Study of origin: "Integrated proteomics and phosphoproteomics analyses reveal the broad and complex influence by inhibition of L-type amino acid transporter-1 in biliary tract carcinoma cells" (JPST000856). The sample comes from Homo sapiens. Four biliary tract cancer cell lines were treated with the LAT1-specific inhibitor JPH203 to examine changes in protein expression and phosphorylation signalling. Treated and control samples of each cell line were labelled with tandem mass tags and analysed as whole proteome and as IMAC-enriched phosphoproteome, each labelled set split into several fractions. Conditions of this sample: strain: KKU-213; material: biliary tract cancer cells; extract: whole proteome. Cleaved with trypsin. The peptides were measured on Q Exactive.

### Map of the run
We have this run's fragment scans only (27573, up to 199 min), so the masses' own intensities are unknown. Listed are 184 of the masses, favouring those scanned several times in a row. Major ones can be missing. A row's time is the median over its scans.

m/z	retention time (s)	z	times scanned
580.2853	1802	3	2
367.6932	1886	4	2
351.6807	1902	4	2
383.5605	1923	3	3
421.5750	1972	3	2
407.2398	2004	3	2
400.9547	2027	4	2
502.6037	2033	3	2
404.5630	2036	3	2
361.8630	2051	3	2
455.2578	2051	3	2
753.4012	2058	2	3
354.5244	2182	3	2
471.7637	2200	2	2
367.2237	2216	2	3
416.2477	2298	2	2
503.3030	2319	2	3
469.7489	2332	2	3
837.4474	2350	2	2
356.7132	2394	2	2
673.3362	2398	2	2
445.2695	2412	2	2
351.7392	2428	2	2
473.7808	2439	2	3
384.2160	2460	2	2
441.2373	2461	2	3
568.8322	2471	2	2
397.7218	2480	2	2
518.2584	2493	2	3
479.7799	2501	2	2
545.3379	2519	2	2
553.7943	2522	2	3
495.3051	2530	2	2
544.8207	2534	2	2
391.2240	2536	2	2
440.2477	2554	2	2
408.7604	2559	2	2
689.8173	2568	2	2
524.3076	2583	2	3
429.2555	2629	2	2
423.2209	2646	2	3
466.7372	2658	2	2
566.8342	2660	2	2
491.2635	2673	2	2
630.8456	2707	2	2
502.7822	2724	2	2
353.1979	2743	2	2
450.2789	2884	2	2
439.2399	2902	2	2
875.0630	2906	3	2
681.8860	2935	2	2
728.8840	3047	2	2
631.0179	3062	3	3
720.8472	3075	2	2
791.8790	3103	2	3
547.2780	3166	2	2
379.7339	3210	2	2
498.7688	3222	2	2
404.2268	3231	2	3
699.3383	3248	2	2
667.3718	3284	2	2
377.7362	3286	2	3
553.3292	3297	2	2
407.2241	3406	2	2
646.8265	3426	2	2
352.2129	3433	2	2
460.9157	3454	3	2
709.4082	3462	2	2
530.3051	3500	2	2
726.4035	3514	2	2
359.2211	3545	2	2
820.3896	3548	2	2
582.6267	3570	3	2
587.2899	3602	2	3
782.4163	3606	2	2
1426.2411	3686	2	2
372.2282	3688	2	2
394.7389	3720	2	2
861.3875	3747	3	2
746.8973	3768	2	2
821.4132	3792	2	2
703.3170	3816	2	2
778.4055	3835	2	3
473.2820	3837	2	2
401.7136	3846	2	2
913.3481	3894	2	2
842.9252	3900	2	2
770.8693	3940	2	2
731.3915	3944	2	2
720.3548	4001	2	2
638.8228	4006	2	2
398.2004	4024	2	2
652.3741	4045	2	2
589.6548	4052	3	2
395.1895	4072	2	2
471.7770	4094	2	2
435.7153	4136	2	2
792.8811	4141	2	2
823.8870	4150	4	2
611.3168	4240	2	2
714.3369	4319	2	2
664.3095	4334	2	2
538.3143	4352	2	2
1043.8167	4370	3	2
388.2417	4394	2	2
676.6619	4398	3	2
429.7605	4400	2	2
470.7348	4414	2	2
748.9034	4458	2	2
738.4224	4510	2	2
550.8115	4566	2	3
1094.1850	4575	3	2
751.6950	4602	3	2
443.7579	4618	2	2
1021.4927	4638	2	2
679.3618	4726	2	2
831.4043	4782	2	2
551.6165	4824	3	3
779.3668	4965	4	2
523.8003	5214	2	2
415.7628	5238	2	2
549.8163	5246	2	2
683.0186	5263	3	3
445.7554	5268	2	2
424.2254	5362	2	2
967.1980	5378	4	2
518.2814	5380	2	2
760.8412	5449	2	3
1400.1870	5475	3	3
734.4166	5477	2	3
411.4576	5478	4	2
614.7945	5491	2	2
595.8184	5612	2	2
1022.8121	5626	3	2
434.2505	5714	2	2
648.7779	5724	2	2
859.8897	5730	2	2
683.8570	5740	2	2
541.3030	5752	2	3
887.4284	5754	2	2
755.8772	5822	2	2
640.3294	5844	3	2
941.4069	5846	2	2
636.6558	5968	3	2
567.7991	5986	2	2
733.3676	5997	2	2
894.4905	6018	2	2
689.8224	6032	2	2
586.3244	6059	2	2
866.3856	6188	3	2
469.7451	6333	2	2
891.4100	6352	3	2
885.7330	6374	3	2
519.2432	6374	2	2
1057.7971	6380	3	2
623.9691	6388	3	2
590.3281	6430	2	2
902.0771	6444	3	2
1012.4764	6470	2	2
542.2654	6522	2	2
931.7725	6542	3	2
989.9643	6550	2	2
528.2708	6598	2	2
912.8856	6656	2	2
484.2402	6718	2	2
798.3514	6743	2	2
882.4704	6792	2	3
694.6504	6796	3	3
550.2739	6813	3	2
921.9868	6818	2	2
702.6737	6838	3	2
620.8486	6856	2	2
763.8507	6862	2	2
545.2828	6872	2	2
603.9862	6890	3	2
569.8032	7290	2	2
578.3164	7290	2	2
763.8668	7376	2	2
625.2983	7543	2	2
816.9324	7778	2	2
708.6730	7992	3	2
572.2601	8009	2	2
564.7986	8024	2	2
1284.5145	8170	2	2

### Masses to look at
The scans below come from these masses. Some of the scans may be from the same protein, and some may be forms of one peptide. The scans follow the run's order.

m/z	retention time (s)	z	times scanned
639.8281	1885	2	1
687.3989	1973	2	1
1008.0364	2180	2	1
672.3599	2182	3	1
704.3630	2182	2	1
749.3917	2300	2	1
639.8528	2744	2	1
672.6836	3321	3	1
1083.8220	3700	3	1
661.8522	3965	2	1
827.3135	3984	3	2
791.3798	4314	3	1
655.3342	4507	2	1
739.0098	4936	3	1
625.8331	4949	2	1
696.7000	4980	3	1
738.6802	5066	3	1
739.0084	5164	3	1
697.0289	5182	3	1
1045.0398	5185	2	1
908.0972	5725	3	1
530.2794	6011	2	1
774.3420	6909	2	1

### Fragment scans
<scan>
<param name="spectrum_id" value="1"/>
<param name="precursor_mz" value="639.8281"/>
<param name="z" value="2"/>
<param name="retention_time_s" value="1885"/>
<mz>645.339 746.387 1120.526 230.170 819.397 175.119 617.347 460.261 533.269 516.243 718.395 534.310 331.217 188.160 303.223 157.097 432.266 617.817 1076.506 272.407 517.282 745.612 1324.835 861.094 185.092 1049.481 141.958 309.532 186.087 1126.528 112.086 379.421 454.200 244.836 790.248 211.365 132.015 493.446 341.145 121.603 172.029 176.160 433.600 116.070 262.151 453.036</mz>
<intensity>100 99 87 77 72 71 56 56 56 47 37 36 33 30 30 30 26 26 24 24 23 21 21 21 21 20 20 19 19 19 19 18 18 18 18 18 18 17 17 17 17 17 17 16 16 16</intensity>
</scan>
Assigned peaks:
| m/z | ion |
|---|---|
| 175.119 | y_1 +R |
| 262.151 | y_2 +S |
| 533.269 | y_5 +PSS |
| 819.397 | y_8 +GQT |
| 331.217 | b_1 +(tmt)-T |
| 460.261 | b_2 +E |
| 517.282 | b_3 +G |
| 645.339 | b_4 +Q |
| 746.387 | b_5 +T |
| 516.243 | y_5-NH3 |
| 303.223 | a_1 |
| 432.266 | a_2 |
| 617.347 | a_4 |
| 718.395 | a_5 |
| 157.097 | int(PS-CO) |
| 185.092 | int(PS) |
| 186.087 | int(GQ) |
| 112.086 | immonium R-NH3 |
| 230.170 | cleaved tag |
ID: (tmt)-TEGQTPSSSR - 99%
Protein: Activating molecule in BECN1-regulated autophagy protein 1 (AMBRA1, Q9C0C7)

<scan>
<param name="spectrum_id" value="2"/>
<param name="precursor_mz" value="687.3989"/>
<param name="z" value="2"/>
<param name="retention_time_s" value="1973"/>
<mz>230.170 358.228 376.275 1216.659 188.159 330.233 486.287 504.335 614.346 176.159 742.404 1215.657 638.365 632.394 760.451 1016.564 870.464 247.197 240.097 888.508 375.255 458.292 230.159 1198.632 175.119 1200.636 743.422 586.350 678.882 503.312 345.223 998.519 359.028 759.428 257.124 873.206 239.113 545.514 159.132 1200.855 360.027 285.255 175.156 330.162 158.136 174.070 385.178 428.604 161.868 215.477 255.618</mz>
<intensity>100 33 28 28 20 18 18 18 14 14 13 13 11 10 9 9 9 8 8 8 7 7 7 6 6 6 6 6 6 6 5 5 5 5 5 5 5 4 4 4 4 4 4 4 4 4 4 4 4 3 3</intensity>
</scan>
Assigned peaks:
| m/z | ion |
|---|---|
| 376.275 | y_1 +K(tmt) |
| 504.335 | y_2 +Q |
| 632.394 | y_3 +Q |
| 760.451 | y_4 +Q |
| 888.508 | y_5 +Q |
| 1016.564 | y_6 +Q |
| 358.228 | b_1 +(tmt)-Q |
| 486.287 | b_2 +Q |
| 614.346 | b_3 +Q |
| 742.404 | b_4 +Q |
| 870.464 | b_5 +Q |
| 998.519 | b_6 +Q |
| 743.422 | y_4-NH3 |
| 330.233 | a_1 |
| 458.292 | a_2 |
| 586.350 | a_3 |
| 678.882 | precursor-NH3++ |
| 257.124 | int(QQ) |
| 230.170 | cleaved tag |
ID: (tmt)-QQQQQQK(tmt) - 99%
Protein: ATP-binding cassette sub-family F member 1 (ABCF1, Q8NE71) (or a close relative)

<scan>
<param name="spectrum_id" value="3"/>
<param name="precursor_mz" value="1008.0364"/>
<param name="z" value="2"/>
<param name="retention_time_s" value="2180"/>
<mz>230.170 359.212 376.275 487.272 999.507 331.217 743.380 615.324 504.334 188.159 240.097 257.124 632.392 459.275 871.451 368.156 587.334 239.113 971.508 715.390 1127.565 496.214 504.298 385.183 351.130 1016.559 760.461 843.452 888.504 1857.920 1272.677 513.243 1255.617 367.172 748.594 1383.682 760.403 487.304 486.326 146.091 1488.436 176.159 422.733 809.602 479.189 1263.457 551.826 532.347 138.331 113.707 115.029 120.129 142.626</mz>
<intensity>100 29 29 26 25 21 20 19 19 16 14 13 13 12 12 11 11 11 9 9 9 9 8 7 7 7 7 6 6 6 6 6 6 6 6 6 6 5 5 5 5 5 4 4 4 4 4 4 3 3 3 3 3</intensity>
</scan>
Relative to scan 2, this peptide measures about 641.27 Da heavier. Shared peaks include scan 2's y_1, y_2, y_3, y_4, y_5 and y_6. Shifted by that mass: that scan's b_1 to 999.507 (b_6 here), b_2 to 1127.565 (b_7 here), b_3 to 1255.617 (b_8 here), b_4 to 1383.682 (b_9 here).
Assigned peaks:
| m/z | ion |
|---|---|
| 376.275 | y_1 +K(tmt) |
| 504.334 | y_2 +Q |
| 632.392 | y_3 +Q |
| 760.461 | y_4 +Q |
| 888.504 | y_5 +Q |
| 1016.559 | y_6 +Q |
| 1272.677 | y_8 +QQ |
| 359.212 | b_1 +(tmt)-E |
| 487.272 | b_2 +Q |
| 615.324 | b_3 +Q |
| 743.380 | b_4 +Q |
| 871.451 | b_5 +Q |
| 999.507 | b_6 +Q |
| 1127.565 | b_7 +Q |
| 1255.617 | b_8 +Q |
| 1383.682 | b_9 +Q |
| 486.326 | y_2-H2O |
| 487.304 | y_2-NH3 |
| 331.217 | a_1 |
| 459.275 | a_2 |
| 587.334 | a_3 |
| 715.390 | a_4 |
| 843.452 | a_5 |
| 971.508 | a_6 |
| 257.124 | int(QQ) |
| 385.183 | int(QQQ) |
| 513.243 | int(QQQQ) |
| 230.170 | cleaved tag |
ID: (tmt)-EQQQQQQQQQQK(tmt) - 99%
Protein: ATP-binding cassette sub-family F member 1 (ABCF1, Q8NE71) (or a close relative)

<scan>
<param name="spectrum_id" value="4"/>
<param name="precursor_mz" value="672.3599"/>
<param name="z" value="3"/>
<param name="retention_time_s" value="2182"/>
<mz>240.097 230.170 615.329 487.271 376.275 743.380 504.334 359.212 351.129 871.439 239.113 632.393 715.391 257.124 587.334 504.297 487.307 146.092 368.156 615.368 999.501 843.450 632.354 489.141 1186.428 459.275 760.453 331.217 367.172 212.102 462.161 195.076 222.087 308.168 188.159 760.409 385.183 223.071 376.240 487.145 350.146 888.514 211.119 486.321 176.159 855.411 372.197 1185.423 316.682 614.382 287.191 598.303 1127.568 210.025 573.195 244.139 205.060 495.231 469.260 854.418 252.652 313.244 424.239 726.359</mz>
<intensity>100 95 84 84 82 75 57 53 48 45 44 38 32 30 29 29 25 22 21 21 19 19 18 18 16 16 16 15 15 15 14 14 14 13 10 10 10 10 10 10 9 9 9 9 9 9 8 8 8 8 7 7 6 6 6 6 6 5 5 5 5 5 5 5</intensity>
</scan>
Same neutral mass as scan 3, in a different charge state and at about the same time. The peaks in common include scan 3's b_5, b_6, b_7, y_1, y_2, y_3, y_4 and y_5.
Assigned peaks:
| m/z | ion |
|---|---|
| 376.275 | y_1 +K(tmt) |
| 504.334 | y_2 +Q |
| 632.393 | y_3 +Q |
| 760.453 | y_4 +Q |
| 888.514 | y_5 +Q |
| 359.212 | b_1 +(tmt)-E |
| 487.271 | b_2 +Q |
| 615.329 | b_3 +Q |
| 743.380 | b_4 +Q |
| 871.439 | b_5 +Q |
| 999.501 | b_6 +Q |
| 1127.568 | b_7 +Q |
| 486.321 | y_2-H2O |
| 487.307 | y_2-NH3 |
| 614.382 | y_3-H2O |
| 615.368 | y_3-NH3 |
| 469.260 | b_2-H2O |
| 598.303 | b_3-NH3 |
| 726.359 | b_4-NH3 |
| 854.418 | b_5-NH3 |
| 331.217 | a_1 |
| 459.275 | a_2 |
| 587.334 | a_3 |
| 715.391 | a_4 |
| 843.450 | a_5 |
| 257.124 | int(QQ) |
| 385.183 | int(QQQ) |
| 230.170 | cleaved tag |
ID: (tmt)-EQQQQQQQQQQK(tmt) - 99%
Protein: ATP-binding cassette sub-family F member 1 (ABCF1, Q8NE71) (or a close relative)

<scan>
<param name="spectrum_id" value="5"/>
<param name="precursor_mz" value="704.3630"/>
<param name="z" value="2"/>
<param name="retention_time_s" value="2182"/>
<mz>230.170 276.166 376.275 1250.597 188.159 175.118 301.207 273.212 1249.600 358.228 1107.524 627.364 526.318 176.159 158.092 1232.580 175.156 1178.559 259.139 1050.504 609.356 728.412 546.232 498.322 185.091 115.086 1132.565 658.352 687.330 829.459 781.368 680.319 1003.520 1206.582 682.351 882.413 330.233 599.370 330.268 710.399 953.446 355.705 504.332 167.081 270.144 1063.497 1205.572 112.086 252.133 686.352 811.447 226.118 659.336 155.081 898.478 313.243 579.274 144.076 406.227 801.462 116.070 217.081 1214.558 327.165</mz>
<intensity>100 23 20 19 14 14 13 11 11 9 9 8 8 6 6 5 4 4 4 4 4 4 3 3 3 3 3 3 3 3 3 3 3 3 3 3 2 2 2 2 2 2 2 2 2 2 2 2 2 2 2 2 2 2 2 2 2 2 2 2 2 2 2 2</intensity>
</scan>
Assigned peaks:
| m/z | ion |
|---|---|
| 175.118 | y_1 +R |
| 276.166 | y_2 +T |
| 579.274 | y_5 +SSE |
| 680.319 | y_6 +T |
| 781.368 | y_7 +T |
| 882.413 | y_8 +T |
| 953.446 | y_9 +A |
| 1050.504 | y_10 +P |
| 1107.524 | y_11 +G |
| 301.207 | b_1 +(tmt)-A |
| 358.228 | b_2 +G |
| 526.318 | b_4 +PA |
| 627.364 | b_5 +T |
| 728.412 | b_6 +T |
| 829.459 | b_7 +T |
| 1003.520 | b_9 +SS |
| 1132.565 | b_10 +E |
| 158.092 | y_1-NH3 |
| 259.139 | y_2-NH3 |
| 609.356 | b_5-H2O |
| 710.399 | b_6-H2O |
| 811.447 | b_7-H2O |
| 898.478 | b_8-H2O |
| 273.212 | a_1 |
| 330.233 | a_2 |
| 498.322 | a_4 |
| 599.370 | a_5 |
| 801.462 | a_7 |
| 226.118 | int(GPA) |
| 252.133 | int(PAT-H2O) |
| 270.144 | int(PAT) |
| 327.165 | int(GPAT) |
| 112.086 | immonium R-NH3 |
| 230.170 | cleaved tag |
ID: (tmt)-AGPATTTSSETR - 90%
Protein: Biorientation of chromosomes in cell division protein 1-like 1 (BOD1L1, Q8NFC6)

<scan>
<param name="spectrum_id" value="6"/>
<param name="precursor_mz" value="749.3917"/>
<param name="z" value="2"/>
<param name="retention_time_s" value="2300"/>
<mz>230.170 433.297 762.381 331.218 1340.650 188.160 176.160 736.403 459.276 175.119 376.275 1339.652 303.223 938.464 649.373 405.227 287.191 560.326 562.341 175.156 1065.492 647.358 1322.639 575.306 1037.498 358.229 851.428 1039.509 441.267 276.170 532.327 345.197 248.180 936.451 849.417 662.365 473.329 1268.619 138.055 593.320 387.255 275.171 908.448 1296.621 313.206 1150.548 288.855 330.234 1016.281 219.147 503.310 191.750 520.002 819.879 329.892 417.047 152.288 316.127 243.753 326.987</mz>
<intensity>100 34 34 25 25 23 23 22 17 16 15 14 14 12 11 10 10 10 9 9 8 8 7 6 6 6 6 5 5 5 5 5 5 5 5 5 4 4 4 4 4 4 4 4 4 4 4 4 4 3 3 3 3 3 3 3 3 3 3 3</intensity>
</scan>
Assigned peaks:
| m/z | ion |
|---|---|
| 376.275 | y_1 +K(tmt) |
| 433.297 | y_2 +G |
| 562.341 | y_3 +E |
| 649.373 | y_4 +S |
| 736.403 | y_5 +S |
| 851.428 | y_6 +D |
| 938.464 | y_7 +S |
| 1039.509 | y_8 +T |
| 331.218 | b_1 +(tmt)-T |
| 459.276 | b_2 +Q |
| 560.326 | b_3 +T |
| 647.358 | b_4 +S |
| 762.381 | b_5 +D |
| 849.417 | b_6 +S |
| 936.451 | b_7 +S |
| 1065.492 | b_8 +E |
| 1150.548 | y_9-NH3 |
| 441.267 | b_2-H2O |
| 303.223 | a_1 |
| 532.327 | a_3 |
| 908.448 | a_7 |
| 1037.498 | a_8 |
| 230.170 | cleaved tag |
ID: (tmt)-TQTSDSSEGK(tmt) - 99%
Protein: Biorientation of chromosomes in cell division protein 1-like 1 (BOD1L1, Q8NFC6)

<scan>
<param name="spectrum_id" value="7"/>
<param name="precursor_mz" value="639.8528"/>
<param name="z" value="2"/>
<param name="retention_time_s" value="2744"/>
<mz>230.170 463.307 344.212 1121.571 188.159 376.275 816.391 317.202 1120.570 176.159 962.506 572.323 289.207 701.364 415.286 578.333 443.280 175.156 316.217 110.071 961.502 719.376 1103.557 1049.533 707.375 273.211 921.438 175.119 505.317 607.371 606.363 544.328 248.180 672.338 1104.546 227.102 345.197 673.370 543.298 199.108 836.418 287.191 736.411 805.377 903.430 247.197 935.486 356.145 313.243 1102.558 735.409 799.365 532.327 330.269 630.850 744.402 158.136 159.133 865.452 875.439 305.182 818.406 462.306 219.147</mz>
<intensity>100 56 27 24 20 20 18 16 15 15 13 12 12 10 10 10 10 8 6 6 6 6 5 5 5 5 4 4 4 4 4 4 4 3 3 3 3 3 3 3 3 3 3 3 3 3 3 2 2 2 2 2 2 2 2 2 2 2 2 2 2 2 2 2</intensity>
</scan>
Assigned peaks:
| m/z | ion |
|---|---|
| 376.275 | y_1 +K(tmt) |
| 463.307 | y_2 +S |
| 578.333 | y_3 +N(deam) |
| 707.375 | y_4 +E |
| 836.418 | y_5 +E |
| 935.486 | y_6 +V |
| 344.212 | b_1 +(tmt)-N |
| 443.280 | b_2 +V |
| 572.323 | b_3 +E |
| 701.364 | b_4 +E |
| 816.391 | b_5 +N(deam) |
| 903.430 | b_6 +S |
| 818.406 | y_5-H2O |
| 799.365 | b_5-NH3 |
| 316.217 | a_1 |
| 415.286 | a_2 |
| 544.328 | a_3 |
| 673.370 | a_4 |
| 630.850 | precursor-H2O++ |
| 230.170 | cleaved tag |
ID: (tmt)-NVEEN(deam)SK(tmt) - 99%
Protein: Biorientation of chromosomes in cell division protein 1-like 1 (BOD1L1, Q8NFC6)

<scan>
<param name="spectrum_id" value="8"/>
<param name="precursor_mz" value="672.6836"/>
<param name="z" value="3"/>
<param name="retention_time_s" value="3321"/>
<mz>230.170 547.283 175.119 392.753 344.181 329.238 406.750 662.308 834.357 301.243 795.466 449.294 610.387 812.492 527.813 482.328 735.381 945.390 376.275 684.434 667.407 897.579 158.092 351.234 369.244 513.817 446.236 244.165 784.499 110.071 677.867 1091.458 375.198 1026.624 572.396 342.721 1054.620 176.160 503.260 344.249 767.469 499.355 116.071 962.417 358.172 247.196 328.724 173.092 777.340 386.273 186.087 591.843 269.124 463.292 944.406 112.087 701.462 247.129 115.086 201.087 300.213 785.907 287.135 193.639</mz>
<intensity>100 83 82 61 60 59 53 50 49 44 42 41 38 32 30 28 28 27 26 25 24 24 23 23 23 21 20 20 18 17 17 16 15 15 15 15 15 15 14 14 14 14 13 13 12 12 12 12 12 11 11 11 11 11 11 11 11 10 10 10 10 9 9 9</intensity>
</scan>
Assigned peaks:
| m/z | ion |
|---|---|
| 175.119 | y_1 +R |
| 375.198 | y_3 +AE |
| 446.236 | y_4 +A |
| 547.283 | y_5 +T |
| 662.308 | y_6 +D |
| 777.340 | y_7 +D |
| 834.357 | y_8 +G |
| 962.417 | y_9 +Q |
| 1091.458 | y_10 +E |
| 386.273 | b_1 +(tmt)-R |
| 193.639 | b_1++ |
| 499.355 | b_2 +L |
| 684.434 | b_4 +QG |
| 342.721 | b_4++ |
| 812.492 | b_5 +Q |
| 406.750 | b_5++ |
| 463.292 | b_6++ +L |
| 1054.620 | b_7 +E |
| 527.813 | b_7++ |
| 591.843 | b_8++ +Q |
| 677.867 | b_10++ +GD |
| 735.381 | b_11++ +D |
| 785.907 | b_12++ +T |
| 158.092 | y_1-NH3 |
| 287.135 | y_2-NH3 |
| 358.172 | y_3-NH3 |
| 944.406 | y_9-H2O |
| 945.390 | y_9-NH3 |
| 482.328 | b_2-NH3 |
| 610.387 | b_3-NH3 |
| 667.407 | b_4-NH3 |
| 795.466 | b_5-NH3 |
| 784.499 | a_5 |
| 1026.624 | a_7 |
| 173.092 | int(TA) |
| 186.087 | int(QG) |
| 201.087 | int(AE) |
| 112.087 | immonium R-NH3 |
| 230.170 | cleaved tag |
ID: (tmt)-RLQGQLEQGDDTAAER - 99%
Protein: ATP-binding cassette sub-family F member 1 (ABCF1, Q8NE71)

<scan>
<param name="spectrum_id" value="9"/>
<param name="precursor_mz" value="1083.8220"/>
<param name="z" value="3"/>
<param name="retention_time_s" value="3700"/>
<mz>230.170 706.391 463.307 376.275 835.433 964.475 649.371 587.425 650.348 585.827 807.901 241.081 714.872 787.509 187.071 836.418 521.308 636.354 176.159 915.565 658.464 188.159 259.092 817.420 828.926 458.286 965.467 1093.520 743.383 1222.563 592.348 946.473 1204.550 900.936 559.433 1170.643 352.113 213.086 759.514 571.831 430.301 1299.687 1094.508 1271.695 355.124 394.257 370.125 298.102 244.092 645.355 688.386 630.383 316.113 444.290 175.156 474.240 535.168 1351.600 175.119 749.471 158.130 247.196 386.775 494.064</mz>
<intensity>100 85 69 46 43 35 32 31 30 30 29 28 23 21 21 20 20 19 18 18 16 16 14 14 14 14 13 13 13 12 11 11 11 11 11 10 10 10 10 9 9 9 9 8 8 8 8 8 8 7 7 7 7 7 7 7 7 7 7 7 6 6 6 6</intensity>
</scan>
Assigned peaks:
| m/z | ion |
|---|---|
| 376.275 | y_1 +K(tmt) |
| 463.307 | y_2 +S |
| 592.348 | y_3 +E |
| 649.371 | y_4 +G |
| 706.391 | y_5 +G |
| 835.433 | y_6 +E |
| 964.475 | y_7 +E |
| 1093.520 | y_8 +E |
| 1222.563 | y_9 +E |
| 1351.600 | y_10 +E |
| 587.425 | b_1 +(tmt)-K(tmt) |
| 658.464 | b_2 +A |
| 787.509 | b_3 +E |
| 394.257 | b_3++ |
| 915.565 | b_4 +Q |
| 458.286 | b_4++ |
| 688.386 | y_5-H2O |
| 817.420 | y_6-H2O |
| 946.473 | y_7-H2O |
| 1204.550 | y_9-H2O |
| 521.308 | b_6-H3PO4++ |
| 1170.643 | b_7-H3PO4 |
| 585.827 | b_7-H3PO4++ |
| 1299.687 | b_8-H3PO4 |
| 650.348 | b_8-H3PO4++ |
| 714.872 | b_9-H3PO4++ |
| 743.383 | b_10-H3PO4++ |
| 807.901 | b_11-H3PO4++ |
| 836.418 | b_12-H3PO4++ |
| 900.936 | b_13-H3PO4++ |
| 1094.508 | b_16-H3PO4++ |
| 559.433 | a_1 |
| 759.514 | a_3 |
| 187.071 | int(EG) |
| 241.081 | int(EE-H2O) |
| 244.092 | int(GEG) |
| 259.092 | int(EE) |
| 298.102 | int(EEG-H2O) |
| 316.113 | int(EEG) |
| 230.170 | cleaved tag |
ID: (tmt)-K(tmt)AEQGS(ph)EEEGEGEEEEEEGGESK(tmt) - 99%
Protein: ATP-binding cassette sub-family F member 1 (ABCF1, Q8NE71)

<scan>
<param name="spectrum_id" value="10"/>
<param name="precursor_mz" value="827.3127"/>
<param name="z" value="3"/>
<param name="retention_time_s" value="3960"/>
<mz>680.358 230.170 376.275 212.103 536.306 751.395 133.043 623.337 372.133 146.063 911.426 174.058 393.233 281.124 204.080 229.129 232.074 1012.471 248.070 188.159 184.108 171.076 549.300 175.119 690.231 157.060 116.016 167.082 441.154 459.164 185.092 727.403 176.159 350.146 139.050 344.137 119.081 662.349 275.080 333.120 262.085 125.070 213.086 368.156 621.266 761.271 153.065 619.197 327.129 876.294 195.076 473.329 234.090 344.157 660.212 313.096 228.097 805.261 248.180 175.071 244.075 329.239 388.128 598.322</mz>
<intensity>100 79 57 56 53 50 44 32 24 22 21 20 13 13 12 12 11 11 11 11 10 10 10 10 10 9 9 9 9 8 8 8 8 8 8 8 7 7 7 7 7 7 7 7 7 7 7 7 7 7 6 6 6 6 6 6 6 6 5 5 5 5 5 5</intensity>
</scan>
Assigned peaks:
| m/z | ion |
|---|---|
| 376.275 | y_1 +K(tmt) |
| 536.306 | y_2 +C(cam) |
| 623.337 | y_3 +S |
| 680.358 | y_4 +G |
| 751.395 | y_5 +A |
| 911.426 | y_6 +C(cam) |
| 1012.471 | y_7 +T |
| 174.058 | b_1 +(ac)-M |
| 660.212 | b_5 |
| 662.349 | y_4-H2O |
| 621.266 | y_9-H2O++ |
| 146.063 | a_1 |
| 327.129 | int(DPN) |
| 333.120 | int(TC(cam)A) |
| 372.133 | int(PNC(cam)) |
| 459.164 | int(PNC(cam)S) |
| 619.197 | int(PNC(cam)SC(cam)) |
| 690.231 | int(PNC(cam)SC(cam)A) |
| 133.043 | immonium C(cam) |
| 230.170 | cleaved tag |
ID: (ac)-MDPNC(cam)SC(cam)AAGDSC(cam)TC(cam)AGSC(cam)K(tmt) - 90%
Protein: Metallothionein-2 (MT2A, P02795)

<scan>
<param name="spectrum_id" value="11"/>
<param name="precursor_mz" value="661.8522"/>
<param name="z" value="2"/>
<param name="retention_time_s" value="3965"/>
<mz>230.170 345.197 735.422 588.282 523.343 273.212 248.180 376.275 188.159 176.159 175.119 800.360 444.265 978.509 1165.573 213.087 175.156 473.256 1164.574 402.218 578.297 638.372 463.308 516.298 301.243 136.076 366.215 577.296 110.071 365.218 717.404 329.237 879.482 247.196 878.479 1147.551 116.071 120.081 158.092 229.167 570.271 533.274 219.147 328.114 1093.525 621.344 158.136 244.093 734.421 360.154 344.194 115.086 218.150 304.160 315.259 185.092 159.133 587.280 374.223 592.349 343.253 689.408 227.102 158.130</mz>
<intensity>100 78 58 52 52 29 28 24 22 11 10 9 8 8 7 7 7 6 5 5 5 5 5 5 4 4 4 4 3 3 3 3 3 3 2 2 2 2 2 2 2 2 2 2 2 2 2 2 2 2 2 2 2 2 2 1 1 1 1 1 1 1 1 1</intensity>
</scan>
Assigned peaks:
| m/z | ion |
|---|---|
| 376.275 | y_1 +K(tmt) |
| 523.343 | y_2 +F |
| 638.372 | y_3 +D |
| 735.422 | y_4 +P |
| 978.509 | y_7 +GAD |
| 345.197 | b_1 +(tmt)-N(deam) |
| 402.218 | b_2 +G |
| 473.256 | b_3 +A |
| 588.282 | b_4 +D |
| 800.360 | b_6 +PD |
| 621.344 | y_3-NH3 |
| 570.271 | b_4-H2O |
| 374.223 | a_2 |
| 185.092 | int(DP-CO) |
| 213.087 | int(DP) |
| 244.093 | int(GAD) |
| 328.114 | int(DPD) |
| 360.154 | int(PDF) |
| 120.081 | immonium F |
| 230.170 | cleaved tag |
ID: (tmt)-N(deam)GADPDFK(tmt) - 99%
Protein: Protein diaphanous homolog 1 (DIAPH1, O60610)

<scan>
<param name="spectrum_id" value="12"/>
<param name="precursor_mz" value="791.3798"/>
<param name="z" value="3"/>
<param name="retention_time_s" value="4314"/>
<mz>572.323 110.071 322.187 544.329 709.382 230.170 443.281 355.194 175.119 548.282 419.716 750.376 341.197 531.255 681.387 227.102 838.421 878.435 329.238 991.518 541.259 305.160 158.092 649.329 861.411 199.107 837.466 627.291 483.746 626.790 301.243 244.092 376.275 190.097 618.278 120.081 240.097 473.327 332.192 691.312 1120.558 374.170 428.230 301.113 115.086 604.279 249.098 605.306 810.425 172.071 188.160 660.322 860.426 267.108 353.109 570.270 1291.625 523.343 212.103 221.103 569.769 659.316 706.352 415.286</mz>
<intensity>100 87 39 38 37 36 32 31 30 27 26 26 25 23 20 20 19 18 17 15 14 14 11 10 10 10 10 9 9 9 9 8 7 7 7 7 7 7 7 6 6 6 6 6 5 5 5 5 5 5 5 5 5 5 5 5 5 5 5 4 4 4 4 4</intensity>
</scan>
Assigned peaks:
| m/z | ion |
|---|---|
| 175.119 | y_1 +R |
| 322.187 | y_2 +F |
| 548.282 | y_4 +PE |
| 649.329 | y_5 +T |
| 750.376 | y_6 +T |
| 878.435 | y_7 +Q |
| 991.518 | y_8 +L |
| 1120.558 | y_9 +E |
| 1291.625 | y_11 +GN |
| 329.238 | b_1 +(tmt)-V |
| 443.281 | b_2 +N |
| 572.323 | b_3 +E |
| 709.382 | b_4 +H |
| 355.194 | b_4++ |
| 838.421 | b_5 +E |
| 419.716 | b_5++ |
| 483.746 | b_6++ +Q |
| 541.259 | b_7++ +D |
| 569.769 | b_8++ +G |
| 626.790 | b_9++ +N |
| 691.312 | b_10++ +E |
| 158.092 | y_1-NH3 |
| 305.160 | y_2-NH3 |
| 531.255 | y_4-NH3 |
| 860.426 | y_7-H2O |
| 861.411 | y_7-NH3 |
| 618.278 | b_9-NH3++ |
| 301.243 | a_1 |
| 415.286 | a_2 |
| 544.329 | a_3 |
| 681.387 | a_4 |
| 810.425 | a_5 |
| 172.071 | int(GN) |
| 199.107 | int(TP) |
| 227.102 | int(PE) |
| 244.092 | int(NE) |
| 249.098 | int(EH-H2O) |
| 267.108 | int(EH) |
| 301.113 | int(QDG) |
| 374.170 | int(PEF) |
| 110.071 | immonium H |
| 120.081 | immonium F |
| 230.170 | cleaved tag |
| 570.270 | b_8++ 13C |
| 627.291 | b_9++ 13C |
ID: (tmt)-VNEHEQDGNELQTTPEFR - 99%
Protein: Protein CUSTOS (CUSTOS, Q96C57)

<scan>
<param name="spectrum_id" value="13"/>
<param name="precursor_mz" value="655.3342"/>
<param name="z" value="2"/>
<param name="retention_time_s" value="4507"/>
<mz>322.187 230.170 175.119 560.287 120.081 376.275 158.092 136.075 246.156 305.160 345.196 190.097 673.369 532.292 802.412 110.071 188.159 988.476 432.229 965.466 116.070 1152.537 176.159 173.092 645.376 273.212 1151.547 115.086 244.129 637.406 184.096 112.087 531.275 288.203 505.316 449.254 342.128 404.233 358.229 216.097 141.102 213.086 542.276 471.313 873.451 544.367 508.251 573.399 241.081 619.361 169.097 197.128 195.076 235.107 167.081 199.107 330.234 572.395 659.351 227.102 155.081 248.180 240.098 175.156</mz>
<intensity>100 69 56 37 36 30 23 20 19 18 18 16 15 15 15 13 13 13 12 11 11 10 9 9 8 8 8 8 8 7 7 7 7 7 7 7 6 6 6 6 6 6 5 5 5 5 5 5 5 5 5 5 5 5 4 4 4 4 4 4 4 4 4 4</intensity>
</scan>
Assigned peaks:
| m/z | ion |
|---|---|
| 175.119 | y_1 +R |
| 322.187 | y_2 +F |
| 508.251 | y_4 +AD |
| 965.466 | y_8 |
| 345.196 | b_1 +(tmt)-D |
| 432.229 | b_2 +S |
| 560.287 | b_3 +Q |
| 673.369 | b_4 +I |
| 802.412 | b_5 +E |
| 873.451 | b_6 +A |
| 988.476 | b_7 +D |
| 158.092 | y_1-NH3 |
| 305.160 | y_2-NH3 |
| 542.276 | b_3-H2O |
| 404.233 | a_2 |
| 532.292 | a_3 |
| 645.376 | a_4 |
| 216.097 | int(SQ) |
| 112.087 | immonium R-NH3 |
| 120.081 | immonium F |
| 230.170 | cleaved tag |
ID: (tmt)-DSQIEADFR - 99%
Protein: DNA topoisomerase 1 (TOP1, P11387)

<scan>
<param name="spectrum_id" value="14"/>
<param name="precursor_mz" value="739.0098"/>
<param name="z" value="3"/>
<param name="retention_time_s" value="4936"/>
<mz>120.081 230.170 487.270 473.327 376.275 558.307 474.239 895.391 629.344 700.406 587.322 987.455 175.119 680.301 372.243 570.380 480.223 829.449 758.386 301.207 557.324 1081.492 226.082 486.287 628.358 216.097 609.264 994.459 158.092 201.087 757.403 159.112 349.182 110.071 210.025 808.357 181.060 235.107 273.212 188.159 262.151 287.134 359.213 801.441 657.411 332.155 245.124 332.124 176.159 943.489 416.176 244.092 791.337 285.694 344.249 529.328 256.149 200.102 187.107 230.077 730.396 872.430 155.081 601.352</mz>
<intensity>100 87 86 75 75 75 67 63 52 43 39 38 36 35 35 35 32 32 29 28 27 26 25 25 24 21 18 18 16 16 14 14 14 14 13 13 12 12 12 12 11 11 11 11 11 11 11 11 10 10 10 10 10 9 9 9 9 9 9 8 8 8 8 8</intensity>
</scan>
Assigned peaks:
| m/z | ion |
|---|---|
| 175.119 | y_1 +R |
| 262.151 | y_2 +S |
| 349.182 | y_3 +S |
| 480.223 | y_4 +M |
| 609.264 | y_5 +E |
| 680.301 | y_6 +A |
| 808.357 | y_7 +Q |
| 895.391 | y_8 +S |
| 994.459 | y_9 +V |
| 1081.492 | y_10 +S |
| 301.207 | b_1 +(tmt)-A |
| 372.243 | b_2 +A |
| 487.270 | b_3 +N(deam) |
| 558.307 | b_4 +A |
| 629.344 | b_5 +A |
| 758.386 | b_6 +E |
| 872.430 | b_7 +N |
| 987.455 | b_8 +D |
| 158.092 | y_1-NH3 |
| 245.124 | y_2-NH3 |
| 332.155 | y_3-NH3 |
| 791.337 | y_7-NH3 |
| 273.212 | a_1 |
| 344.249 | a_2 |
| 601.352 | a_5 |
| 730.396 | a_6 |
| 159.112 | int(SV-CO) |
| 187.107 | int(SV) |
| 200.102 | int(QA) |
| 201.087 | int(AE) |
| 216.097 | int(SQ) |
| 226.082 | int(EN-H2O) |
| 230.077 | int(ND) |
| 235.107 | int(FS) |
| 244.092 | int(EN) |
| 287.134 | int(SQA) |
| 332.124 | int(AEM) |
| 416.176 | int(SQAE) |
| 120.081 | immonium F |
| 230.170 | cleaved tag |
ID: (tmt)-AAN(deam)AAENDFSVSQAEMSSR - 95%
Protein: ATP-binding cassette sub-family F member 1 (ABCF1, Q8NE71)

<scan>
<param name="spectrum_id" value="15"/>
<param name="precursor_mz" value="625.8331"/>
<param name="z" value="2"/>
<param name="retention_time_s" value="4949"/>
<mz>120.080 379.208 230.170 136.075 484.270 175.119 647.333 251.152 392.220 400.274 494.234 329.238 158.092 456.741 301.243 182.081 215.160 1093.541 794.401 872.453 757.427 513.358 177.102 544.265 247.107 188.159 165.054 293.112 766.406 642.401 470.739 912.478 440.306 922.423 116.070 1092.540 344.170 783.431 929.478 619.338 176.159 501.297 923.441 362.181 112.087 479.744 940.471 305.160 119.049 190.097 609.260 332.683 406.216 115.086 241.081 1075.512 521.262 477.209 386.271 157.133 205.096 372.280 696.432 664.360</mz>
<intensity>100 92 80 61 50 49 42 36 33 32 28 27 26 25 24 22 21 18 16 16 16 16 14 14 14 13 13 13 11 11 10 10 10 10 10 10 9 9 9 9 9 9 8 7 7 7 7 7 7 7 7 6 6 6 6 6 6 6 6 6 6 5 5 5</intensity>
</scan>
Assigned peaks:
| m/z | ion |
|---|---|
| 175.119 | y_1 +R |
| 379.208 | y_3 +GF |
| 494.234 | y_4 +D |
| 609.260 | y_5 +D |
| 922.423 | y_8 +ALE |
| 329.238 | b_1 +(tmt)-V |
| 400.274 | b_2 +A |
| 513.358 | b_3 +L |
| 642.401 | b_4 +E |
| 757.427 | b_5 +D |
| 872.453 | b_6 +D |
| 929.478 | b_7 +G |
| 158.092 | y_1-NH3 |
| 305.160 | y_2-NH3 |
| 362.181 | y_3-NH3 |
| 477.209 | y_4-NH3 |
| 301.243 | a_1 |
| 372.280 | a_2 |
| 177.102 | int(GF-CO) |
| 205.096 | int(GF) |
| 112.087 | immonium R-NH3 |
| 120.080 | immonium F |
| 230.170 | cleaved tag |
ID: (tmt)-VALEDDGFR - 99%
Protein: Protein CUSTOS (CUSTOS, Q96C57)

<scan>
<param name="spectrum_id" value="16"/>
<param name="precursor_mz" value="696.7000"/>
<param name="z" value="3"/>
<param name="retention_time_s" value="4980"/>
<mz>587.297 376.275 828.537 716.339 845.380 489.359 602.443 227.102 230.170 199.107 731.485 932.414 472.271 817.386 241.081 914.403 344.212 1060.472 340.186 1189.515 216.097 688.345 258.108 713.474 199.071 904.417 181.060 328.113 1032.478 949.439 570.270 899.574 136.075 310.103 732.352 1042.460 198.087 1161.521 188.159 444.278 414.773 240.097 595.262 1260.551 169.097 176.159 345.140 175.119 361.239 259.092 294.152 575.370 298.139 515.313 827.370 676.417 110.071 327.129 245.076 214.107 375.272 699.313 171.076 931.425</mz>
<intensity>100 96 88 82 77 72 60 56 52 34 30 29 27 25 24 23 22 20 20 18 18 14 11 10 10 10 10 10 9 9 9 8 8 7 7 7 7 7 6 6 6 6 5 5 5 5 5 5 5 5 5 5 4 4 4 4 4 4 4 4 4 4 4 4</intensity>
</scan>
Assigned peaks:
| m/z | ion |
|---|---|
| 376.275 | y_1 +K(tmt) |
| 489.359 | y_2 +L |
| 602.443 | y_3 +L |
| 731.485 | y_4 +E |
| 828.537 | y_5 +P |
| 414.773 | y_5++ |
| 899.574 | y_6 +A |
| 344.212 | b_1 +(tmt)-N |
| 472.271 | b_2 +Q |
| 587.297 | b_3 +D |
| 716.339 | b_4 +E |
| 845.380 | b_5 +E |
| 932.414 | b_6 +S |
| 1060.472 | b_7 +Q |
| 1189.515 | b_8 +E |
| 1260.551 | b_9 +A |
| 713.474 | y_4-H2O |
| 570.270 | b_3-NH3 |
| 699.313 | b_4-NH3 |
| 827.370 | b_5-H2O |
| 914.403 | b_6-H2O |
| 1042.460 | b_7-H2O |
| 444.278 | a_2 |
| 688.345 | a_4 |
| 817.386 | a_5 |
| 904.417 | a_6 |
| 1032.478 | a_7 |
| 1161.521 | a_8 |
| 169.097 | int(AP) |
| 198.087 | int(SQ-H2O) |
| 199.107 | int(PE-CO) |
| 216.097 | int(SQ) |
| 227.102 | int(PE) |
| 240.097 | int(QE-H2O) |
| 241.081 | int(EE-H2O) |
| 245.076 | int(DE) |
| 258.108 | int(QE) |
| 259.092 | int(EE) |
| 298.139 | int(EAP) |
| 327.129 | int(ESQ-H2O) |
| 340.186 | int(PEL) |
| 345.140 | int(ESQ) |
| 230.170 | cleaved tag |
ID: (tmt)-NQDEESQEAPELLK(tmt) - 99%
Protein: ATP-binding cassette sub-family F member 1 (ABCF1, Q8NE71)

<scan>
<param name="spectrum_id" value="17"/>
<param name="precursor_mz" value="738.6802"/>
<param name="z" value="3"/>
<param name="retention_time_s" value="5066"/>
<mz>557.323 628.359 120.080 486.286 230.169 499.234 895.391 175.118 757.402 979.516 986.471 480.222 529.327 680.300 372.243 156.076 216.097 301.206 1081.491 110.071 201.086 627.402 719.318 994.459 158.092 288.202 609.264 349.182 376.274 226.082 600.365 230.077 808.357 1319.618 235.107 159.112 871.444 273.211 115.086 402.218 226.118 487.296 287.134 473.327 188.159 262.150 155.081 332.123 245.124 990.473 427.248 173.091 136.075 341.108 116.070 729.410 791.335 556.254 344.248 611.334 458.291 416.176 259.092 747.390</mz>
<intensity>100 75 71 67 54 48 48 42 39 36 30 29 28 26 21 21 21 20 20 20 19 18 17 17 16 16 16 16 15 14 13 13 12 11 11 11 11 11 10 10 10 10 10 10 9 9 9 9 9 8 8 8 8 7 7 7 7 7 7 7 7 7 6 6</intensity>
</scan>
Against scan 14, this peptide measures about 0.99 Da lighter. Shared peaks include scan 14's y_3, y_4, y_5, y_6, y_7, y_8, y_9 and y_10. Moved by the same mass: scan 14's b_3 to 486.286, b_4 to 557.323, b_5 to 628.359, b_6 to 757.402, b_7 to 871.444.
Assigned peaks:
| m/z | ion |
|---|---|
| 175.118 | y_1 +R |
| 262.150 | y_2 +S |
| 349.182 | y_3 +S |
| 480.222 | y_4 +M |
| 609.264 | y_5 +E |
| 680.300 | y_6 +A |
| 808.357 | y_7 +Q |
| 895.391 | y_8 +S |
| 994.459 | y_9 +V |
| 1081.491 | y_10 +S |
| 301.206 | b_1 +(tmt)-A |
| 372.243 | b_2 +A |
| 486.286 | b_3 +N |
| 557.323 | b_4 +A |
| 628.359 | b_5 +A |
| 757.402 | b_6 +E |
| 871.444 | b_7 +N |
| 986.471 | b_8 +D |
| 158.092 | y_1-NH3 |
| 245.124 | y_2-NH3 |
| 791.335 | y_7-NH3 |
| 611.334 | b_5-NH3 |
| 273.211 | a_1 |
| 344.248 | a_2 |
| 458.291 | a_3 |
| 529.327 | a_4 |
| 600.365 | a_5 |
| 729.410 | a_6 |
| 173.091 | int(AE-CO) |
| 201.086 | int(AE) |
| 216.097 | int(SQ) |
| 230.077 | int(ND) |
| 235.107 | int(FS) |
| 287.134 | int(SQA) |
| 416.176 | int(SQAE) |
| 120.080 | immonium F |
| 230.169 | cleaved tag |
ID: (tmt)-AANAAENDFSVSQAEMSSR - 99%
Protein: ATP-binding cassette sub-family F member 1 (ABCF1, Q8NE71)

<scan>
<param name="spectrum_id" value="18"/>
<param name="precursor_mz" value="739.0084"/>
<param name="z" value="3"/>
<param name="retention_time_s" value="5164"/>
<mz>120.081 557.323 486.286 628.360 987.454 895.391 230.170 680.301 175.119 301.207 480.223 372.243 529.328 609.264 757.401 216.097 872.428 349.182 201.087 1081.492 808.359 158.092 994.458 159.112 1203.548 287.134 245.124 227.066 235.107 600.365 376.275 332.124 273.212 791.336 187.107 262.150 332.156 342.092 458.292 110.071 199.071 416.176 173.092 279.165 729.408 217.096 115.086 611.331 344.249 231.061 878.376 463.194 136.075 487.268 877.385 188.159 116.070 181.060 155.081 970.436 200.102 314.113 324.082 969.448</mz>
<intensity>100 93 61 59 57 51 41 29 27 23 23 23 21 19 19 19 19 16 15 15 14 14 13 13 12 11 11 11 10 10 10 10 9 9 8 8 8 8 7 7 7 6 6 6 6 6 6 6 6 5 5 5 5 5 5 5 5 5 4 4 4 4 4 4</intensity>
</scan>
Same precursor as scan 14, but 4 min later. A modification may sit on another residue here, which would move the fragments between the two sites. The peaks in common include scan 14's y_3, y_4, y_5, y_6, y_7, y_8, y_9 and y_10.
Assigned peaks:
| m/z | ion |
|---|---|
| 175.119 | y_1 +R |
| 262.150 | y_2 +S |
| 349.182 | y_3 +S |
| 480.223 | y_4 +M |
| 609.264 | y_5 +E |
| 680.301 | y_6 +A |
| 808.359 | y_7 +Q |
| 895.391 | y_8 +S |
| 994.458 | y_9 +V |
| 1081.492 | y_10 +S |
| 301.207 | b_1 +(tmt)-A |
| 372.243 | b_2 +A |
| 486.286 | b_3 +N |
| 557.323 | b_4 +A |
| 628.360 | b_5 +A |
| 757.401 | b_6 +E |
| 872.428 | b_7 +N(deam) |
| 987.454 | b_8 +D |
| 158.092 | y_1-NH3 |
| 245.124 | y_2-NH3 |
| 332.156 | y_3-NH3 |
| 463.194 | y_4-NH3 |
| 791.336 | y_7-NH3 |
| 877.385 | y_8-H2O |
| 611.331 | b_5-NH3 |
| 969.448 | b_8-H2O |
| 970.436 | b_8-NH3 |
| 1203.548 | b_10-H2O |
| 273.212 | a_1 |
| 344.249 | a_2 |
| 458.292 | a_3 |
| 529.328 | a_4 |
| 600.365 | a_5 |
| 729.408 | a_6 |
| 159.112 | int(SV-CO) |
| 173.092 | int(AE-CO) |
| 187.107 | int(SV) |
| 200.102 | int(QA) |
| 201.087 | int(AE) |
| 216.097 | int(SQ) |
| 217.096 | int(FS-H2O) |
| 231.061 | int(N(deam)D) |
| 235.107 | int(FS) |
| 287.134 | int(SQA) |
| 314.113 | int(AEM-H2O) |
| 332.124 | int(AEM) |
| 416.176 | int(SQAE) |
| 120.081 | immonium F |
| 230.170 | cleaved tag |
ID: (tmt)-AANAAEN(deam)DFSVSQAEMSSR - 99%
Protein: ATP-binding cassette sub-family F member 1 (ABCF1, Q8NE71)

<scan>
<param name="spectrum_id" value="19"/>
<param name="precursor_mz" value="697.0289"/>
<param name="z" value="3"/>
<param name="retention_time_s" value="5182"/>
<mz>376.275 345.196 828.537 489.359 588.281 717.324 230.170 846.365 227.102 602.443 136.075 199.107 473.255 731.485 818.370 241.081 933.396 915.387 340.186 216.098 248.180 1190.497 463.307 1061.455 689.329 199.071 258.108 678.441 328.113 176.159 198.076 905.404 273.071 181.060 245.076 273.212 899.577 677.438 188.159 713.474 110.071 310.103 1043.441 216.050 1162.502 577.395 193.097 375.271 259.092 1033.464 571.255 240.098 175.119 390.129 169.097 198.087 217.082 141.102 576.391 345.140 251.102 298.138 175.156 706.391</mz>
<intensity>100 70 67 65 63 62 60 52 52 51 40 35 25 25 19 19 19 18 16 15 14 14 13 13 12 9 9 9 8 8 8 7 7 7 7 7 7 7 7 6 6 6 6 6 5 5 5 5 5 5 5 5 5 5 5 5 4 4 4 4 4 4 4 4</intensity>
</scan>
Against scan 16, the neutral mass is about 0.99 Da heavier. The peaks in common include scan 16's y_1, y_2, y_3, y_4, y_5 and y_6. Moved by the same mass: that scan's b_1 to 345.196, b_2 to 473.255, b_3 to 588.281, b_4 to 717.324, b_5 to 846.365.
Assigned peaks:
| m/z | ion |
|---|---|
| 376.275 | y_1 +K(tmt) |
| 489.359 | y_2 +L |
| 602.443 | y_3 +L |
| 731.485 | y_4 +E |
| 828.537 | y_5 +P |
| 899.577 | y_6 +A |
| 345.196 | b_1 +(tmt)-N(deam) |
| 473.255 | b_2 +Q |
| 588.281 | b_3 +D |
| 717.324 | b_4 +E |
| 846.365 | b_5 +E |
| 933.396 | b_6 +S |
| 1061.455 | b_7 +Q |
| 1190.497 | b_8 +E |
| 713.474 | y_4-H2O |
| 571.255 | b_3-NH3 |
| 915.387 | b_6-H2O |
| 1043.441 | b_7-H2O |
| 689.329 | a_4 |
| 818.370 | a_5 |
| 905.404 | a_6 |
| 1033.464 | a_7 |
| 1162.502 | a_8 |
| 141.102 | int(AP-CO) |
| 169.097 | int(AP) |
| 198.087 | int(SQ-H2O) |
| 199.071 | int(ES-H2O) |
| 199.107 | int(PE-CO) |
| 216.098 | int(SQ) |
| 217.082 | int(ES) |
| 227.102 | int(PE) |
| 240.098 | int(QE-H2O) |
| 241.081 | int(EE-H2O) |
| 245.076 | int(DE) |
| 258.108 | int(QE) |
| 259.092 | int(EE) |
| 298.138 | int(EAP) |
| 340.186 | int(PEL) |
| 345.140 | int(ESQ) |
| 230.170 | cleaved tag |
ID: (tmt)-N(deam)QDEESQEAPELLK(tmt) - 99%
Protein: ATP-binding cassette sub-family F member 1 (ABCF1, Q8NE71)

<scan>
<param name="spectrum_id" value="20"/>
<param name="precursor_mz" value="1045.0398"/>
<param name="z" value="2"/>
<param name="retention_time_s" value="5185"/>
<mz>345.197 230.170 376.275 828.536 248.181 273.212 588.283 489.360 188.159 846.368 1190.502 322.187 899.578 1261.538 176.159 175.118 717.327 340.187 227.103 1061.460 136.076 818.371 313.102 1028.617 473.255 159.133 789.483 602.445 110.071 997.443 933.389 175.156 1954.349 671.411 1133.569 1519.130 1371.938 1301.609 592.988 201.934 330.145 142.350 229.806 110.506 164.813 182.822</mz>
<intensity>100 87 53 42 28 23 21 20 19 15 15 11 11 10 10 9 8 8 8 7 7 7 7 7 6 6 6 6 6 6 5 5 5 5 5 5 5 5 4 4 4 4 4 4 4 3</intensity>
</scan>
The same neutral mass as scan 19, in a different charge state and at about the same time. Recurring here: scan 19's b_6, b_7, b_8, y_1, y_2, y_3, y_5 and y_6.
Assigned peaks:
| m/z | ion |
|---|---|
| 376.275 | y_1 +K(tmt) |
| 489.360 | y_2 +L |
| 602.445 | y_3 +L |
| 828.536 | y_5 +PE |
| 899.578 | y_6 +A |
| 1028.617 | y_7 +E |
| 345.197 | b_1 +(tmt)-N(deam) |
| 473.255 | b_2 +Q |
| 588.283 | b_3 +D |
| 717.327 | b_4 +E |
| 846.368 | b_5 +E |
| 933.389 | b_6 +S |
| 1061.460 | b_7 +Q |
| 1190.502 | b_8 +E |
| 1261.538 | b_9 +A |
| 818.371 | a_5 |
| 227.103 | int(PE) |
| 340.187 | int(PEL) |
| 230.170 | cleaved tag |
ID: (tmt)-N(deam)QDEESQEAPELLK(tmt) - 99%
Protein: ATP-binding cassette sub-family F member 1 (ABCF1, Q8NE71)

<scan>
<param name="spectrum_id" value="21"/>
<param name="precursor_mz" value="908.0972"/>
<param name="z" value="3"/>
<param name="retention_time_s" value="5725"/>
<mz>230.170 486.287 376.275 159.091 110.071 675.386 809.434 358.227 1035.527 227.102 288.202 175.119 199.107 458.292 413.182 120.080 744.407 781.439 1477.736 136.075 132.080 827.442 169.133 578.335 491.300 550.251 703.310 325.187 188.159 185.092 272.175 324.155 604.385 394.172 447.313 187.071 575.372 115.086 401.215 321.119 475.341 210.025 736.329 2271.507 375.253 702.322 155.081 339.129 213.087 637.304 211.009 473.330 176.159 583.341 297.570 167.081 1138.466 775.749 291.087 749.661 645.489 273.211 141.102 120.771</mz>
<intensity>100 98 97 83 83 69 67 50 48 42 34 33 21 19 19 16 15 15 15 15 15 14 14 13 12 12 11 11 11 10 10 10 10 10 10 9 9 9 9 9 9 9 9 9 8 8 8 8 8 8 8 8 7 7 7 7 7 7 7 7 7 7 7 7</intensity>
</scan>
Assigned peaks:
| m/z | ion |
|---|---|
| 376.275 | y_1 +K(tmt) |
| 491.300 | y_2 +D |
| 578.335 | y_3 +S |
| 675.386 | y_4 +P |
| 358.227 | b_1 +(tmt)-Q |
| 486.287 | b_2 +Q |
| 583.341 | b_3 +P |
| 809.434 | b_5 +PE |
| 1035.527 | b_7 +PE |
| 744.407 | y_5-H3PO4 |
| 413.182 | y_5-NH3++ |
| 458.292 | a_2 |
| 781.439 | a_5 |
| 167.081 | int(PS-H2O) |
| 185.092 | int(PS) |
| 187.071 | int(GE) |
| 199.107 | int(PE-CO) |
| 227.102 | int(PE) |
| 324.155 | int(PPE) |
| 550.251 | int(PPEPE) |
| 736.329 | int(PPEPEW) |
| 159.091 | immonium W |
| 230.170 | cleaved tag |
ID: (tmt)-QQPPEPEWIGDGESTS(ph)PSDK(tmt) - 90%
Protein: ATP-binding cassette sub-family F member 1 (ABCF1, Q8NE71)

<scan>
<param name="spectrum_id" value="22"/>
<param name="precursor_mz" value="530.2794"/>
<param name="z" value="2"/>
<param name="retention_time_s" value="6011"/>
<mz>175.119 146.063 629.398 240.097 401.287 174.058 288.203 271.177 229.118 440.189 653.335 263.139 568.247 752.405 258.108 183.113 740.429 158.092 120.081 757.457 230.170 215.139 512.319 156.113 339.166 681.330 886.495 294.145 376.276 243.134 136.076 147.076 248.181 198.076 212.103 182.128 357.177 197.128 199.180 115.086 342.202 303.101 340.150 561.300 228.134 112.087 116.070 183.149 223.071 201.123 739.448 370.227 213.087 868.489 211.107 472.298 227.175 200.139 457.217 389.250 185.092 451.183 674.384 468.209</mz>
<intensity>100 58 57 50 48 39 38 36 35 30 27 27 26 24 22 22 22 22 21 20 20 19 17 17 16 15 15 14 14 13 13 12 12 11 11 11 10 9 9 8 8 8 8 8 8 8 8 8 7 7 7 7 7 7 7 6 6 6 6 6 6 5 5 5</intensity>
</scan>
Assigned peaks:
| m/z | ion |
|---|---|
| 175.119 | y_1 +R |
| 288.203 | y_2 +L |
| 401.287 | y_3 +I |
| 629.398 | y_5 +VE |
| 757.457 | y_6 +Q |
| 886.495 | y_7 +E |
| 174.058 | b_1 +(ac)-M |
| 303.101 | b_2 +E |
| 158.092 | y_1-NH3 |
| 271.177 | y_2-NH3 |
| 512.319 | y_4-H2O |
| 739.448 | y_6-H2O |
| 740.429 | y_6-NH3 |
| 370.227 | y_6-H2O++ |
| 868.489 | y_7-H2O |
| 146.063 | a_1 |
| 199.180 | int(IL-CO) |
| 200.139 | int(QV-CO) |
| 201.123 | int(VE-CO) |
| 211.107 | int(VE-H2O) |
| 215.139 | int(EI-CO) |
| 227.175 | int(IL) |
| 228.134 | int(QV) |
| 229.118 | int(VE) |
| 240.097 | int(EQ-H2O) |
| 243.134 | int(EI) |
| 258.108 | int(EQ) |
| 339.166 | int(EQV-H2O) |
| 342.202 | int(VEI) |
| 357.177 | int(EQV) |
| 112.087 | immonium R-NH3 |
ID: (ac)-MEQVEILR - 99%
Protein: Tyrosine-protein phosphatase non-receptor type 12 (PTPN12, Q05209)

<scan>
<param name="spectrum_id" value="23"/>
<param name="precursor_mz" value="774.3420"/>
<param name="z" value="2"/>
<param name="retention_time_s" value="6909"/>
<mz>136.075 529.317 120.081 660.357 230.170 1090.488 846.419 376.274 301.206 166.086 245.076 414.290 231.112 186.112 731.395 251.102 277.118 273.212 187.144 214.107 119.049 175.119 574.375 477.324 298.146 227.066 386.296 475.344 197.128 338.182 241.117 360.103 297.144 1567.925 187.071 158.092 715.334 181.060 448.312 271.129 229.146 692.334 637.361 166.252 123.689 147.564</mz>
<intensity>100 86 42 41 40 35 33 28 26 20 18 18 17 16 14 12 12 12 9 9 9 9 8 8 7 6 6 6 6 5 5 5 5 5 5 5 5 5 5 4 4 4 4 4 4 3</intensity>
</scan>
Assigned peaks:
| m/z | ion |
|---|---|
| 166.086 | y_1 +F |
| 301.206 | b_1 +(tmt)-A |
| 414.290 | b_2 +I |
| 529.317 | b_3 +D |
| 660.357 | b_4 +M |
| 731.395 | b_5 +A |
| 846.419 | b_6 +D |
| 1090.488 | b_8 +ED |
| 277.118 | y_2-H2O |
| 273.212 | a_1 |
| 386.296 | a_2 |
| 187.071 | int(AD) |
| 227.066 | int(DE-H2O) |
| 245.076 | int(DE) |
| 360.103 | int(DED) |
| 120.081 | immonium F |
| 136.075 | immonium Y |
| 230.170 | cleaved tag |
ID: (tmt)-AIDMADEDYEF - 99%
Protein: DNA topoisomerase 1 (TOP1, P11387)

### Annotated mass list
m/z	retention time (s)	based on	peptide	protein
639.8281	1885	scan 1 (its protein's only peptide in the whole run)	(tmt)-TEGQTPSSSR	AMBRA1 (rests on one peptide)
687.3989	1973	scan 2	(tmt)-QQQQQQK(tmt)	ABCF1 (or a close relative)
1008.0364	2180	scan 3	(tmt)-EQQQQQQQQQQK(tmt)	ABCF1 (or a close relative)
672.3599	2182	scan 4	(tmt)-EQQQQQQQQQQK(tmt)	ABCF1 (or a close relative)
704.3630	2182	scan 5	(tmt)-AGPATTTSSETR	BOD1L1
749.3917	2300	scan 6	(tmt)-TQTSDSSEGK(tmt)	BOD1L1
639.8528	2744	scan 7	(tmt)-NVEEN(deam)SK(tmt)	BOD1L1
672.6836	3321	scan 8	(tmt)-RLQGQLEQGDDTAAER	ABCF1
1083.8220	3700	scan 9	(tmt)-K(tmt)AEQGS(ph)EEEGEGEEEEEEGGESK(tmt)	ABCF1
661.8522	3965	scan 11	(tmt)-N(deam)GADPDFK(tmt)	DIAPH1
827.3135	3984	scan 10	(ac)-MDPNC(cam)SC(cam)AAGDSC(cam)TC(cam)AGSC(cam)K(tmt)	MT2A
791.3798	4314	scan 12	(tmt)-VNEHEQDGNELQTTPEFR	CUSTOS
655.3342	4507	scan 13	(tmt)-DSQIEADFR	TOP1
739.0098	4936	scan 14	(tmt)-AAN(deam)AAENDFSVSQAEMSSR	ABCF1
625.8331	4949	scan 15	(tmt)-VALEDDGFR	CUSTOS
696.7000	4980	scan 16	(tmt)-NQDEESQEAPELLK(tmt)	ABCF1
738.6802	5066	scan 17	(tmt)-AANAAENDFSVSQAEMSSR	ABCF1
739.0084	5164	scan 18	(tmt)-AANAAEN(deam)DFSVSQAEMSSR	ABCF1
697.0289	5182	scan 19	(tmt)-N(deam)QDEESQEAPELLK(tmt)	ABCF1
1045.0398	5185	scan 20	(tmt)-N(deam)QDEESQEAPELLK(tmt)	ABCF1
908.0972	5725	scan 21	(tmt)-QQPPEPEWIGDGESTS(ph)PSDK(tmt)	ABCF1
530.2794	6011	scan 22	(ac)-MEQVEILR	PTPN12
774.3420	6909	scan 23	(tmt)-AIDMADEDYEF	TOP1

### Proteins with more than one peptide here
- Scans 2, 3, 4, 8, 9, 14, 16, 17, 18, 19, 20 and 21: 7 peptides of ATP-binding cassette sub-family F member 1 (ABCF1, Q8NE71). These scans cover residues 7-26, 63-74, 223-245, 276-294, 396-411 and 590-603 of its 845 residues. 2 of the peptides could also come from a close relative.
- Scans 5, 6 and 7: 3 peptides of Biorientation of chromosomes in cell division protein 1-like 1 (BOD1L1, Q8NFC6). These scans cover residues 453-462, 582-588 and 1535-1546 of its 3051 residues.
- Scans 12 and 15: 2 peptides of Protein CUSTOS (CUSTOS, Q96C57). These scans cover residues 66-83 and 115-123 of its 262 residues.
- Scans 13 and 23: 2 peptides of DNA topoisomerase 1 (TOP1, P11387). These scans cover residues 9-17 and 755-765 of its 765 residues.